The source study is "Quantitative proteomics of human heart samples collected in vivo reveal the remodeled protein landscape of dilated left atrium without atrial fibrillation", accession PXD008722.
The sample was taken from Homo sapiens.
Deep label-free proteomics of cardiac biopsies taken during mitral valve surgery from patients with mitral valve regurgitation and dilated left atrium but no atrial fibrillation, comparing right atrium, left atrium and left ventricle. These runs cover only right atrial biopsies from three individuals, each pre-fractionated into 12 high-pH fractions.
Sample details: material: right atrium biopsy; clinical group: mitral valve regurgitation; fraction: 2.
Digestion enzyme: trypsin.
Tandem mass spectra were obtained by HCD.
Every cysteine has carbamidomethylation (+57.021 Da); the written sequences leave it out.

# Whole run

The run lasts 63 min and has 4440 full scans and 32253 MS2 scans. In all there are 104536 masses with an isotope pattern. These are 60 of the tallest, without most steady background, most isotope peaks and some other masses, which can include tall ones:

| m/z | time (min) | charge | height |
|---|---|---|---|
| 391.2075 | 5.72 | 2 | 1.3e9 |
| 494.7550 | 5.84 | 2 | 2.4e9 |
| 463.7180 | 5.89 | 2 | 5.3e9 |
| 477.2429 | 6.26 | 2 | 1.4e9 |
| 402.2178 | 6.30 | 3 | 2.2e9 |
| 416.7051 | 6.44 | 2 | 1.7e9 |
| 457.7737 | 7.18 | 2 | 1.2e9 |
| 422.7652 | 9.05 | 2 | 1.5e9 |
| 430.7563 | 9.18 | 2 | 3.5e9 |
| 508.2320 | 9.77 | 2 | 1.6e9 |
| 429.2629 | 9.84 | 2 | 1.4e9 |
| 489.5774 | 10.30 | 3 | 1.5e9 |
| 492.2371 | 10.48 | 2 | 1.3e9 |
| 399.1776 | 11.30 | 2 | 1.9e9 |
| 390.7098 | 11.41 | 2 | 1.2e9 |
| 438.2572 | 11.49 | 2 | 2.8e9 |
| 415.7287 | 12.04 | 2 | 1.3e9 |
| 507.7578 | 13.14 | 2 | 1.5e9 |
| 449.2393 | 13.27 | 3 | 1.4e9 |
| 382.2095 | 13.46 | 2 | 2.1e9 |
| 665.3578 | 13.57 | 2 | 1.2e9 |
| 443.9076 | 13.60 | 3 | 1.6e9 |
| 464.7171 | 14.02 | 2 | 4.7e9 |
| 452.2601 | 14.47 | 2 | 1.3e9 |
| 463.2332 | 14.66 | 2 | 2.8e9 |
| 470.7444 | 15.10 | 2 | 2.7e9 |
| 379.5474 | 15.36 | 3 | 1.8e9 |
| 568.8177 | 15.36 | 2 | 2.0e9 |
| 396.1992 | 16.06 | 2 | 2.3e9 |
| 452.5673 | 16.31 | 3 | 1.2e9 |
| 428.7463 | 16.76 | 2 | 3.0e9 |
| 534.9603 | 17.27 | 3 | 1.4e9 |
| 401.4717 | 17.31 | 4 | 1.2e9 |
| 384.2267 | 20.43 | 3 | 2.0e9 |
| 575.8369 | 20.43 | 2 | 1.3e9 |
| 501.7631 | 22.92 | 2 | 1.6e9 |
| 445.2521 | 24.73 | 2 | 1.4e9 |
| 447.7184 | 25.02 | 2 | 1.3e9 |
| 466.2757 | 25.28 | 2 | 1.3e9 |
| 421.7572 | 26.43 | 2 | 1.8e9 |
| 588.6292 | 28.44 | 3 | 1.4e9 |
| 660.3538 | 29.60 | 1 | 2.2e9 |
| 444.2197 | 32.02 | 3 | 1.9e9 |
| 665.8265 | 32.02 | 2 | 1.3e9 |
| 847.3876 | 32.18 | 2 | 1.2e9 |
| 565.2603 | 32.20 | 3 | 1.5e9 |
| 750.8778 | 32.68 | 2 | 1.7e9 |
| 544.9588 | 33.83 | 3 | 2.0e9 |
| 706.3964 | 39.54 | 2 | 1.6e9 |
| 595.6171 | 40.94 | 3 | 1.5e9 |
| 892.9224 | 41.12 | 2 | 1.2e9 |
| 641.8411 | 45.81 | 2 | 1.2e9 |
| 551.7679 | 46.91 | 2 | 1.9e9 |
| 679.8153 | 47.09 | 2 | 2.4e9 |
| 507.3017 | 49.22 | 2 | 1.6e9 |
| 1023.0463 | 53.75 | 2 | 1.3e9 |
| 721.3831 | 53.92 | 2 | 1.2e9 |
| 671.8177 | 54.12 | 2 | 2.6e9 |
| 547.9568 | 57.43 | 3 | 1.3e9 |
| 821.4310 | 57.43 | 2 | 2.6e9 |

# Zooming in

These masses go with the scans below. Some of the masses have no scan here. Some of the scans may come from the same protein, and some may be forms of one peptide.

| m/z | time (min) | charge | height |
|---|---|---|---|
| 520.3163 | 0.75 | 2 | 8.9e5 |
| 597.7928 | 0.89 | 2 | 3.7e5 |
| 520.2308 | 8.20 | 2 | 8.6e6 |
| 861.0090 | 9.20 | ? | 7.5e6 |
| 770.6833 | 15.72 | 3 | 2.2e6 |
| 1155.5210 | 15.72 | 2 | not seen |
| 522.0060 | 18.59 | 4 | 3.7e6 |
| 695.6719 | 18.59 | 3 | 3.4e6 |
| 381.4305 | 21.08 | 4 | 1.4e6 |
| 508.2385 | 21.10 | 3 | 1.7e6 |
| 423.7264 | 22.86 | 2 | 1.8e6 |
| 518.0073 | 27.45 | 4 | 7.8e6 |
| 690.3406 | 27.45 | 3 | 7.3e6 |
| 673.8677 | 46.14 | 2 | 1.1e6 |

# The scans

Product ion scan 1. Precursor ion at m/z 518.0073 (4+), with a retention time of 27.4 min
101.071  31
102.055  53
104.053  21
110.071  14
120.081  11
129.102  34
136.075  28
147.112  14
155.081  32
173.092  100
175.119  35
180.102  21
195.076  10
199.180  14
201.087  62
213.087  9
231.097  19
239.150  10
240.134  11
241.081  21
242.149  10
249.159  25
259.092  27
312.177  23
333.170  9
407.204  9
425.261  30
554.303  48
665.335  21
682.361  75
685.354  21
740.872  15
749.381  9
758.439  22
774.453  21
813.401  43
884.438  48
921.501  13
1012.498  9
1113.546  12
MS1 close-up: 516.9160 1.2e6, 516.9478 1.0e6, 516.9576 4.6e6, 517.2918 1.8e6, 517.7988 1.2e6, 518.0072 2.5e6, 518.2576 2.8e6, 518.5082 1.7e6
Matches:
- AEEEIQKQTQAMQELHR 99%
Assigned peaks:
101.071  31 (imm. Q)
102.055  53 (imm. E)
104.053  21 (imm. M)
110.071  14 (imm. H)
120.081  11 (?)
129.102  34 (?)
136.075  28 (?)
147.112  14 (?)
155.081  32 (?)
173.092  100 (a2)
175.119  35 (y1)
180.102  21 (?)
195.076  10 (?)
199.180  14 (?)
201.087  62 (b2)
213.087  9 (?)
231.097  19 (internal EE-CO)
239.150  10 (?)
240.134  11 (?)
241.081  21 (internal EE-H2O)
242.149  10 (internal IQ)
249.159  25 (?)
259.092  27 (internal EE)
312.177  23 (y2)
333.170  9 (y5-NH3++)
407.204  9 (y6++)
425.261  30 (y3)
554.303  48 (y4)
665.335  21 (y5-NH3)
682.361  75 (y5)
685.354  21 (y11++)
740.872  15 (y12-NH3++)
749.381  9 (y12++)
758.439  22 (?)
774.453  21 (?)
813.401  43 (y6)
884.438  48 (y7)
921.501  13 (?)
1012.498  9 (y8)
1113.546  12 (y9)

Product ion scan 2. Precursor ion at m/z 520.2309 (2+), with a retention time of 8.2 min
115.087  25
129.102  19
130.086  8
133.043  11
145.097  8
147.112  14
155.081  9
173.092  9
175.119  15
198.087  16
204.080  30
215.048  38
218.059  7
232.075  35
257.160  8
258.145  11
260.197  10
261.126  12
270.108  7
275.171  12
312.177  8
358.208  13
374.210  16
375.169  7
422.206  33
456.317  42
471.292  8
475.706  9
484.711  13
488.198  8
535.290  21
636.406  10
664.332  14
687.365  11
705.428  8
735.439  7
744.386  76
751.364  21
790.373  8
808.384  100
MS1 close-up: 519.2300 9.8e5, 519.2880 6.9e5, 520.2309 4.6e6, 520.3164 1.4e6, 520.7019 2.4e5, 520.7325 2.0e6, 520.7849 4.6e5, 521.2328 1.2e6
Matches:
- ACGSEIM[Oxidation]QK 99%
Assigned peaks:
115.087  25 (?)
129.102  19 (y1-H2O)
130.086  8 (y1-NH3)
133.043  11 (imm. C(cam))
145.097  8 (?)
147.112  14 (y1)
155.081  9 (?)
173.092  9 (?)
175.119  15 (?)
198.087  16 (?)
204.080  30 (a2)
215.048  38 (?)
218.059  7 (internal CG)
232.075  35 (b2)
257.160  8 (y2-H2O)
258.145  11 (y2-NH3)
260.197  10 (?)
261.126  12 (internal IM[Oxidation])
270.108  7 (?)
275.171  12 (y2)
312.177  8 (?)
358.208  13 (y3-CH4SO)
374.210  16 (?)
375.169  7 (?)
422.206  33 (y3)
456.317  42 (?)
471.292  8 (y4-CH4SO)
475.706  9 (y8-H2O++)
484.711  13 (y8++)
488.198  8 (?)
535.290  21 (y4)
636.406  10 (?)
664.332  14 (y5)
687.365  11 (y6-CH4SO)
705.428  8 (?)
735.439  7 (?)
744.386  76 (y7-CH4SO)
751.364  21 (y6)
790.373  8 (y7-H2O)
808.384  100 (y7)

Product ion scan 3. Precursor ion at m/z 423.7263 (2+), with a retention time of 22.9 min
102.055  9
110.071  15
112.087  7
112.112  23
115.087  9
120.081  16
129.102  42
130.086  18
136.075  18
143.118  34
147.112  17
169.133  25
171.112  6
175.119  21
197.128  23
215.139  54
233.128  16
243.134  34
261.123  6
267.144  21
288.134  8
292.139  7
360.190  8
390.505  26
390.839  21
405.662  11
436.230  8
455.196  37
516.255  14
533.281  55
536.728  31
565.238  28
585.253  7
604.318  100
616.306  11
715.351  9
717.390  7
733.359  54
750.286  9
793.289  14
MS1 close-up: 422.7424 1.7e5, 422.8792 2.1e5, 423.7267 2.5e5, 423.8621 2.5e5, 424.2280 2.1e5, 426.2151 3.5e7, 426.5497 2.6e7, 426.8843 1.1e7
Matches:
- IEAPW[Trp->Kynurenin]AR 85%
- another sequence or form 15%
Assigned peaks:
102.055  9 (imm. E)
110.071  15 (?)
112.087  7 (imm. R-NH3)
112.112  23 (?)
115.087  9 (?)
120.081  16 (?)
129.102  42 (?)
130.086  18 (?)
136.075  18 (?)
143.118  34 (?)
147.112  17 (?)
169.133  25 (?)
171.112  6 (?)
175.119  21 (y1)
197.128  23 (?)
215.139  54 (a2)
233.128  16 (?)
243.134  34 (b2)
261.123  6 (?)
267.144  21 (y4++)
288.134  8 (internal PW[Trp->Kynurenin])
292.139  7 (?)
360.190  8 (?)
390.505  26 (?)
390.839  21 (?)
405.662  11 (?)
436.230  8 (y3)
455.196  37 (?)
516.255  14 (y4-NH3)
533.281  55 (y4)
536.728  31 (?)
565.238  28 (?)
585.253  7 (?)
604.318  100 (y5)
616.306  11 (?)
715.351  9 (y6-H2O)
717.390  7 (?)
733.359  54 (y6)
750.286  9 (?)
793.289  14 (?)

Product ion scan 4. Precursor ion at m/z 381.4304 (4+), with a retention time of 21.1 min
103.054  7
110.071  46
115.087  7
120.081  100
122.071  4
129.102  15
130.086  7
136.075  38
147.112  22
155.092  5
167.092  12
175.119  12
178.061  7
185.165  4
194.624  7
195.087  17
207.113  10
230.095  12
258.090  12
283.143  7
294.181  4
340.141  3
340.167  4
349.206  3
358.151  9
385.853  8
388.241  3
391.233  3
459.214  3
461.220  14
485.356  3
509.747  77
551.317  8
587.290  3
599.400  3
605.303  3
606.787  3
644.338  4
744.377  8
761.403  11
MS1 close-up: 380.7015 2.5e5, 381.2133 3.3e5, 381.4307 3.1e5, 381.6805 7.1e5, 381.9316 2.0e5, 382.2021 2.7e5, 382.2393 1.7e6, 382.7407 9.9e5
Matches:
- FYGHPCPFEGRR 99%
Assigned peaks:
103.054  7 (?)
110.071  46 (imm. H)
115.087  7 (?)
120.081  100 (imm. F)
122.071  4 (?)
129.102  15 (?)
130.086  7 (y3+++)
136.075  38 (imm. Y)
147.112  22 (?)
155.092  5 (?)
167.092  12 (internal GH-CO)
175.119  12 (y1)
178.061  7 (?)
185.165  4 (?)
194.624  7 (y3++)
195.087  17 (internal GH)
207.113  10 (?)
230.095  12 (internal PC-CO)
258.090  12 (internal PC)
283.143  7 (a2)
294.181  4 (?)
340.141  3 (?)
340.167  4 (y8+++)
349.206  3 (?)
358.151  9 (internal YGH)
385.853  8 (y9+++)
388.241  3 (y3)
391.233  3 (?)
459.214  3 (y11+++)
461.220  14 (y7++)
485.356  3 (?)
509.747  77 (y8++)
551.317  8 (?)
587.290  3 (internal PFEGR)
599.400  3 (?)
605.303  3 (?)
606.787  3 (y10++)
644.338  4 (?)
744.377  8 (y6-NH3)
761.403  11 (y6)

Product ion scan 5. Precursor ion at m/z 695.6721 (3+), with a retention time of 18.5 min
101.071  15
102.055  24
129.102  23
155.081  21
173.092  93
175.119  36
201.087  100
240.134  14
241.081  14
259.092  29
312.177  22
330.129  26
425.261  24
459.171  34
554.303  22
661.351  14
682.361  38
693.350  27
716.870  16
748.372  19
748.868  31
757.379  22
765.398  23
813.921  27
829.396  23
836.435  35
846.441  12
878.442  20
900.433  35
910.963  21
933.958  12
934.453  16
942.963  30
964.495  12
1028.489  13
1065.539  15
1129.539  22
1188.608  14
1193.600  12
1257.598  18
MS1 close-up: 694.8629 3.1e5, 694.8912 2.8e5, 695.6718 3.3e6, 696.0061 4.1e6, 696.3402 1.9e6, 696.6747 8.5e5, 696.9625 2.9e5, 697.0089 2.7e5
Relative to scan 1, the neutral mass is about 15.99 Da heavier. Recurring here: that scan's b2, y1, y2, y3, y4 and y5. Shifted by that mass, divided by the ion's charge: scan 1's y6 to 829.396, y7 to 900.433, y8 to 1028.489, y9 to 1129.539, y11++ to 693.350.
Matches:
- AEEEIQKQTQAM[Oxidation]QELHR 99%
Assigned peaks:
101.071  15 (imm. Q)
102.055  24 (imm. E)
129.102  23 (?)
155.081  21 (?)
173.092  93 (a2)
175.119  36 (y1)
201.087  100 (b2)
240.134  14 (?)
241.081  14 (internal EE-H2O)
259.092  29 (internal EE)
312.177  22 (y2)
330.129  26 (b3)
425.261  24 (y3)
459.171  34 (b4)
554.303  22 (y4)
661.351  14 (y11-CH4SO++)
682.361  38 (y5)
693.350  27 (y11++)
716.870  16 (?)
748.372  19 (y12-H2O++)
748.868  31 (y12-NH3++)
757.379  22 (y12++)
765.398  23 (y6-CH4SO)
813.921  27 (y13++)
829.396  23 (y6)
836.435  35 (y7-CH4SO)
846.441  12 (y14-CH4SO++)
878.442  20 (y14++)
900.433  35 (y7)
910.963  21 (y15-CH4SO++)
933.958  12 (y15-H2O++)
934.453  16 (y15-NH3++)
942.963  30 (y15++)
964.495  12 (y8-CH4SO)
1028.489  13 (y8)
1065.539  15 (y9-CH4SO)
1129.539  22 (y9)
1188.608  14 (?)
1193.600  12 (y10-CH4SO)
1257.598  18 (y10)

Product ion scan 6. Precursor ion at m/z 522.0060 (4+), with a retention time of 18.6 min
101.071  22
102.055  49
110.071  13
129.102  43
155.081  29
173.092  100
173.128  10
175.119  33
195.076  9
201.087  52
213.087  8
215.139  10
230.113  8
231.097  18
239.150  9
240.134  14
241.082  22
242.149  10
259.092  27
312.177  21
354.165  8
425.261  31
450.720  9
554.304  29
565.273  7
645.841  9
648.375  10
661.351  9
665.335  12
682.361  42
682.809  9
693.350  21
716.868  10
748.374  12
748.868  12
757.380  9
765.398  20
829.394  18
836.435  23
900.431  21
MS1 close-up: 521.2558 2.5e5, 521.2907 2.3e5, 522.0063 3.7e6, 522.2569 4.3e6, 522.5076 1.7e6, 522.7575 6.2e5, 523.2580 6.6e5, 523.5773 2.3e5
The same neutral mass as scan 5, at another charge and at about the same time. The peaks in common include scan 5's y2, y3, y4, y5, y6, y7, y11++ and y12++.
Matches:
- AEEEIQKQTQAM[Oxidation]QELHR 99%
Assigned peaks:
101.071  22 (imm. Q)
102.055  49 (imm. E)
110.071  13 (imm. H)
129.102  43 (?)
155.081  29 (?)
173.092  100 (a2)
173.128  10 (?)
175.119  33 (y1)
195.076  9 (?)
201.087  52 (b2)
213.087  8 (?)
215.139  10 (?)
230.113  8 (internal QT)
231.097  18 (internal EE-CO)
239.150  9 (?)
240.134  14 (?)
241.082  22 (internal EE-H2O)
242.149  10 (internal IQ)
259.092  27 (internal EE)
312.177  21 (y2)
354.165  8 (?)
425.261  31 (y3)
450.720  9 (y7++)
554.304  29 (y4)
565.273  7 (y9++)
645.841  9 (?)
648.375  10 (?)
661.351  9 (y11-CH4SO++)
665.335  12 (y5-NH3)
682.361  42 (y5)
682.809  9 (?)
693.350  21 (y11++)
716.868  10 (?)
748.374  12 (y12-H2O++)
748.868  12 (y12-NH3++)
757.380  9 (y12++)
765.398  20 (y6-CH4SO)
829.394  18 (y6)
836.435  23 (y7-CH4SO)
900.431  21 (y7)

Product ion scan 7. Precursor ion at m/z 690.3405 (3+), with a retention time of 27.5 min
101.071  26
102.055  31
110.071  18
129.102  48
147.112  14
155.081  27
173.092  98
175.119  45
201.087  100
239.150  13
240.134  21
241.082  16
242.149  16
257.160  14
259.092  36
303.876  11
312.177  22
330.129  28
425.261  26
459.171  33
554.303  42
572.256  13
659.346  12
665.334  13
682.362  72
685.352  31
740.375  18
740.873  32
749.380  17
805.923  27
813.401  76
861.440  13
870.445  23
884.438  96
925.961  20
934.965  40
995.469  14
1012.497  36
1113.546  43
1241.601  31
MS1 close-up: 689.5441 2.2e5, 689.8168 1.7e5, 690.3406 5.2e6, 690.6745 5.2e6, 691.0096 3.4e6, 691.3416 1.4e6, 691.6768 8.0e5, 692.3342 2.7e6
Same neutral mass as scan 1, in a different charge state and at about the same time. Shared peaks include scan 1's y4, y5, y6, y7, y8, y9, y11++ and y12++.
Matches:
- AEEEIQKQTQAMQELHR 99%
Assigned peaks:
101.071  26 (imm. Q)
102.055  31 (imm. E)
110.071  18 (imm. H)
129.102  48 (?)
147.112  14 (?)
155.081  27 (?)
173.092  98 (a2)
175.119  45 (y1)
201.087  100 (b2)
239.150  13 (?)
240.134  21 (?)
241.082  16 (internal EE-H2O)
242.149  16 (internal IQ)
257.160  14 (internal QK)
259.092  36 (internal EE)
303.876  11 (?)
312.177  22 (y2)
330.129  28 (b3)
425.261  26 (y3)
459.171  33 (b4)
554.303  42 (y4)
572.256  13 (b5)
659.346  12 (?)
665.334  13 (y5-NH3)
682.362  72 (y5)
685.352  31 (y11++)
740.375  18 (y12-H2O++)
740.873  32 (y12-NH3++)
749.380  17 (y12++)
805.923  27 (y13++)
813.401  76 (y6)
861.440  13 (y14-H2O++)
870.445  23 (y14++)
884.438  96 (y7)
925.961  20 (y15-H2O++)
934.965  40 (y15++)
995.469  14 (y8-NH3)
1012.497  36 (y8)
1113.546  43 (y9)
1241.601  31 (y10)

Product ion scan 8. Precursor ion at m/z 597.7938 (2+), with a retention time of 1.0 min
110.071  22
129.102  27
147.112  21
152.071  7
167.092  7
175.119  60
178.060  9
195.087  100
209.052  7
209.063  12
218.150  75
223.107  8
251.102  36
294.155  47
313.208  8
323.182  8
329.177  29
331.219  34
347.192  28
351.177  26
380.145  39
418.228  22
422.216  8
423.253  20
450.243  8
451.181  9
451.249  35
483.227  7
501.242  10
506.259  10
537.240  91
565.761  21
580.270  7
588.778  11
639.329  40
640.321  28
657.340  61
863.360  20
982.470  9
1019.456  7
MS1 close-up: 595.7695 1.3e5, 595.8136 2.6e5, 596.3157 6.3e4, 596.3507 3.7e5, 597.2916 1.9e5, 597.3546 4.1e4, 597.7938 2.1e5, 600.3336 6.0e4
Matches:
- GHVQDPNDRR at M+1 99%
Assigned peaks:
110.071  22 (imm. H)
129.102  27 (?)
147.112  21 (?)
152.071  7 (?)
167.092  7 (a2)
175.119  60 (y1)
178.060  9 (?)
195.087  100 (b2)
209.052  7 (?)
209.063  12 (?)
218.150  75 (?)
223.107  8 (?)
251.102  36 (?)
294.155  47 (b3)
313.208  8 (y2-H2O)
323.182  8 (?)
329.177  29 (y5++)
331.219  34 (y2)
347.192  28 (?)
351.177  26 (?)
380.145  39 (?)
418.228  22 (?)
422.216  8 (b4)
423.253  20 (?)
450.243  8 (?)
451.181  9 (?)
451.249  35 (?)
483.227  7 (internal PNDR)
501.242  10 (?)
506.259  10 (?)
537.240  91 (b5)
565.761  21 (?)
580.270  7 (?)
588.778  11 (prec-NH3++)
639.329  40 (y5-H2O)
640.321  28 (y5-NH3)
657.340  61 (y5)
863.360  20 (b8)
982.470  9 (y8-NH3)
1019.456  7 (b9)

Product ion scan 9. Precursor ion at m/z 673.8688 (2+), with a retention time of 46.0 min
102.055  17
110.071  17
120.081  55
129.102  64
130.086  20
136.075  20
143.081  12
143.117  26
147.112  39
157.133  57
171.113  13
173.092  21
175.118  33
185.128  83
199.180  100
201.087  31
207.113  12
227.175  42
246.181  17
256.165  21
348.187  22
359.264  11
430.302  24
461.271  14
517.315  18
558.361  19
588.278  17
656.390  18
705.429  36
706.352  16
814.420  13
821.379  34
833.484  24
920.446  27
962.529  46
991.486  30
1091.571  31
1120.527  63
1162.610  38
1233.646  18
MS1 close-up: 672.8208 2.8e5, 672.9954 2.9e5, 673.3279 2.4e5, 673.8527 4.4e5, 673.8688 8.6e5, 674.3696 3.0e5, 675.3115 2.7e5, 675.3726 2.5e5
Matches:
- LAAEEQFQALVK 99%
Assigned peaks:
102.055  17 (imm. E)
110.071  17 (?)
120.081  55 (imm. F)
129.102  64 (y1-H2O)
130.086  20 (y1-NH3)
136.075  20 (?)
143.081  12 (internal AA)
143.117  26 (?)
147.112  39 (y1)
157.133  57 (a2)
171.113  13 (?)
173.092  21 (internal AE-CO)
175.118  33 (?)
185.128  83 (b2)
199.180  100 (?)
201.087  31 (internal AE)
207.113  12 (?)
227.175  42 (?)
246.181  17 (y2)
256.165  21 (b3)
348.187  22 (?)
359.264  11 (y3)
430.302  24 (y4)
461.271  14 (?)
517.315  18 (?)
558.361  19 (y5)
588.278  17 (?)
656.390  18 (?)
705.429  36 (y6)
706.352  16 (?)
814.420  13 (?)
821.379  34 (?)
833.484  24 (y7)
920.446  27 (?)
962.529  46 (y8)
991.486  30 (?)
1091.571  31 (y9)
1120.527  63 (?)
1162.610  38 (y10)
1233.646  18 (y11)
Looks chimeric with: LIEAVDNMLSNK, charge 2, m/z 673.85; its peaks: b2 227.175, y3 348.187, y4 461.271, y6 706.352, y7 821.379, y8 920.446, y9 991.486, y10 1120.527

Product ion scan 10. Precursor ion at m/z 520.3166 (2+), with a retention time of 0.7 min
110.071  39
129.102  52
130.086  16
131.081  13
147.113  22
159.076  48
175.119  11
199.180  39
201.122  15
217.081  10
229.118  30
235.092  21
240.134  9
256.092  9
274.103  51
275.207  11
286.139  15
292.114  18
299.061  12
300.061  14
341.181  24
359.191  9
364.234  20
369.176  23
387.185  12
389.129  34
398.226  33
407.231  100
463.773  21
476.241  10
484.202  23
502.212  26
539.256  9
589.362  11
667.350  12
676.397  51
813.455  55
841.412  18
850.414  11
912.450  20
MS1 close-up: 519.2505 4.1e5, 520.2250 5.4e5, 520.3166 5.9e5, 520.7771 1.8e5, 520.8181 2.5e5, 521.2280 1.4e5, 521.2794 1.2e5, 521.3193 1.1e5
Matches:
- IIHSSVQKK 99%
Assigned peaks:
110.071  39 (imm. H)
129.102  52 (y1-H2O)
130.086  16 (y1-NH3)
131.081  13 (?)
147.113  22 (y1)
159.076  48 (?)
175.119  11 (?)
199.180  39 (a2)
201.122  15 (?)
217.081  10 (?)
229.118  30 (?)
235.092  21 (?)
240.134  9 (?)
256.092  9 (?)
274.103  51 (?)
275.207  11 (y2)
286.139  15 (?)
292.114  18 (?)
299.061  12 (?)
300.061  14 (?)
341.181  24 (?)
359.191  9 (?)
364.234  20 (b3)
369.176  23 (?)
387.185  12 (?)
389.129  34 (?)
398.226  33 (y7-H2O++)
407.231  100 (y7++)
463.773  21 (y8++)
476.241  10 (?)
484.202  23 (?)
502.212  26 (?)
539.256  9 (?)
589.362  11 (y5)
667.350  12 (?)
676.397  51 (y6)
813.455  55 (y7)
841.412  18 (?)
850.414  11 (?)
912.450  20 (?)

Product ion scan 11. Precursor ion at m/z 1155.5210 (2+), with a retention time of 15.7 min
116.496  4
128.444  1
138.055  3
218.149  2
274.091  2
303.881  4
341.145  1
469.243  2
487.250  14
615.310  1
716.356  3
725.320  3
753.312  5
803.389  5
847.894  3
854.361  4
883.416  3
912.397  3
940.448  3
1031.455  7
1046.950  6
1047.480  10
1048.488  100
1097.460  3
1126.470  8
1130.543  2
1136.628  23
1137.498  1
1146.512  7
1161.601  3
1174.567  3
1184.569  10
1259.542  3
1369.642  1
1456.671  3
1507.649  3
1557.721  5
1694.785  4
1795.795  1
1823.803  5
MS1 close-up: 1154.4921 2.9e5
Matches:
- SQEEAAHTSGQPFHSTGAPGDAK 99%
Assigned peaks:
116.496  4 (?)
128.444  1 (?)
138.055  3 (?)
218.149  2 (y2)
274.091  2 (?)
303.881  4 (?)
341.145  1 (internal APGD)
469.243  2 (y5-H2O)
487.250  14 (y5)
615.310  1 (y7)
716.356  3 (y8)
725.320  3 (a7)
753.312  5 (b7)
803.389  5 (y9)
847.894  3 (y17++)
854.361  4 (b8)
883.416  3 (y18++)
912.397  3 (b18++)
940.448  3 (y10)
1031.455  7 (?)
1046.950  6 (b21++)
1047.480  10 (?)
1048.488  100 (?)
1097.460  3 (?)
1126.470  8 (b11)
1130.543  2 (?)
1136.628  23 (?)
1137.498  1 (?)
1146.512  7 (prec-H2O++)
1161.601  3 (?)
1174.567  3 (?)
1184.569  10 (y12)
1259.542  3 (?)
1369.642  1 (y14)
1456.671  3 (y15)
1507.649  3 (b14)
1557.721  5 (y16)
1694.785  4 (y17)
1795.795  1 (a18)
1823.803  5 (b18)

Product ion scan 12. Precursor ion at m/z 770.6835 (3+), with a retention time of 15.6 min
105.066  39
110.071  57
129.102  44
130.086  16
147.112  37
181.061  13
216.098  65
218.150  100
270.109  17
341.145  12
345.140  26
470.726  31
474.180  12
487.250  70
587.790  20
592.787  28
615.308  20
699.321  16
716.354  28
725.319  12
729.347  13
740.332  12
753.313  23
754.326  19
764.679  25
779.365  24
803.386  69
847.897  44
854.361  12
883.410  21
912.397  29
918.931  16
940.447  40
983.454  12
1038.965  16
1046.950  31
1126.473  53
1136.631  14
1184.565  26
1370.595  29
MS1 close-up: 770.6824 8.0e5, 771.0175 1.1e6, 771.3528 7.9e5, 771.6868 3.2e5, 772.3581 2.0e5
Same neutral mass as scan 11, at another charge and at about the same time. Recurring here: that scan's y5, y7, y8, y9, y10, y12, y17++ and y18++.
Matches:
- SQEEAAHTSGQPFHSTGAPGDAK 99%
Assigned peaks:
105.066  39 (?)
110.071  57 (imm. H)
129.102  44 (y1-H2O)
130.086  16 (y1-NH3)
147.112  37 (y1)
181.061  13 (?)
216.098  65 (b2)
218.150  100 (y2)
270.109  17 (internal PGD)
341.145  12 (internal APGD)
345.140  26 (b3)
470.726  31 (y10++)
474.180  12 (b4)
487.250  70 (y5)
587.790  20 (?)
592.787  28 (y12++)
615.308  20 (y7)
699.321  16 (?)
716.354  28 (y8)
725.319  12 (a7)
729.347  13 (?)
740.332  12 (?)
753.313  23 (b7)
754.326  19 (b14++)
764.679  25 (prec-H2O+++)
779.365  24 (y16++)
803.386  69 (y9)
847.897  44 (y17++)
854.361  12 (b8)
883.410  21 (y18++)
912.397  29 (b18++)
918.931  16 (y19++)
940.447  40 (y10)
983.454  12 (y20++)
1038.965  16 (y21-H2O++)
1046.950  31 (b21++)
1126.473  53 (b11)
1136.631  14 (?)
1184.565  26 (y12)
1370.595  29 (b13)

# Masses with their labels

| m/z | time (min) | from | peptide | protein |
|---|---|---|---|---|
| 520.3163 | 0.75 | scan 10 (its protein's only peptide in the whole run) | IIHSSVQKK | EMC1 (rests on one peptide) |
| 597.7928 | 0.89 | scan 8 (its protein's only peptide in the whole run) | GHVQDPNDRR at M+1 | NAA25 (rests on one peptide) |
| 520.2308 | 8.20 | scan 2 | ACGSEIM[Oxidation]QK | DSP |
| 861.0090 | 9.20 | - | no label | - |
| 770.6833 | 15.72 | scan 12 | SQEEAAHTSGQPFHSTGAPGDAK | KIAA1217 |
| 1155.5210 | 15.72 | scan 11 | SQEEAAHTSGQPFHSTGAPGDAK | KIAA1217 |
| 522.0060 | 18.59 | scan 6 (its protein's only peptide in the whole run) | AEEEIQKQTQAM[Oxidation]QELHR | GIMAP4 (rests on one peptide) |
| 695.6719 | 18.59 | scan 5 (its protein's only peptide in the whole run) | AEEEIQKQTQAM[Oxidation]QELHR | GIMAP4 (rests on one peptide) |
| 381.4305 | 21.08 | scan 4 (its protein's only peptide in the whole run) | FYGHPCPFEGRR | MARS2 (rests on one peptide) |
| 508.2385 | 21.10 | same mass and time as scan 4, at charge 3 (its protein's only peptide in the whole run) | FYGHPCPFEGRR | MARS2 (rests on one peptide) |
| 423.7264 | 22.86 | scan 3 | IEAPW[Trp->Kynurenin]AR | MRPL17 |
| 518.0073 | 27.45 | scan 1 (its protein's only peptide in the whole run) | AEEEIQKQTQAMQELHR | GIMAP4 (rests on one peptide) |
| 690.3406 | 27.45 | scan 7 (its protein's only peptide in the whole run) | AEEEIQKQTQAMQELHR | GIMAP4 (rests on one peptide) |
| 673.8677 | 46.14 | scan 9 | LAAEEQFQALVK | GOLGB1 |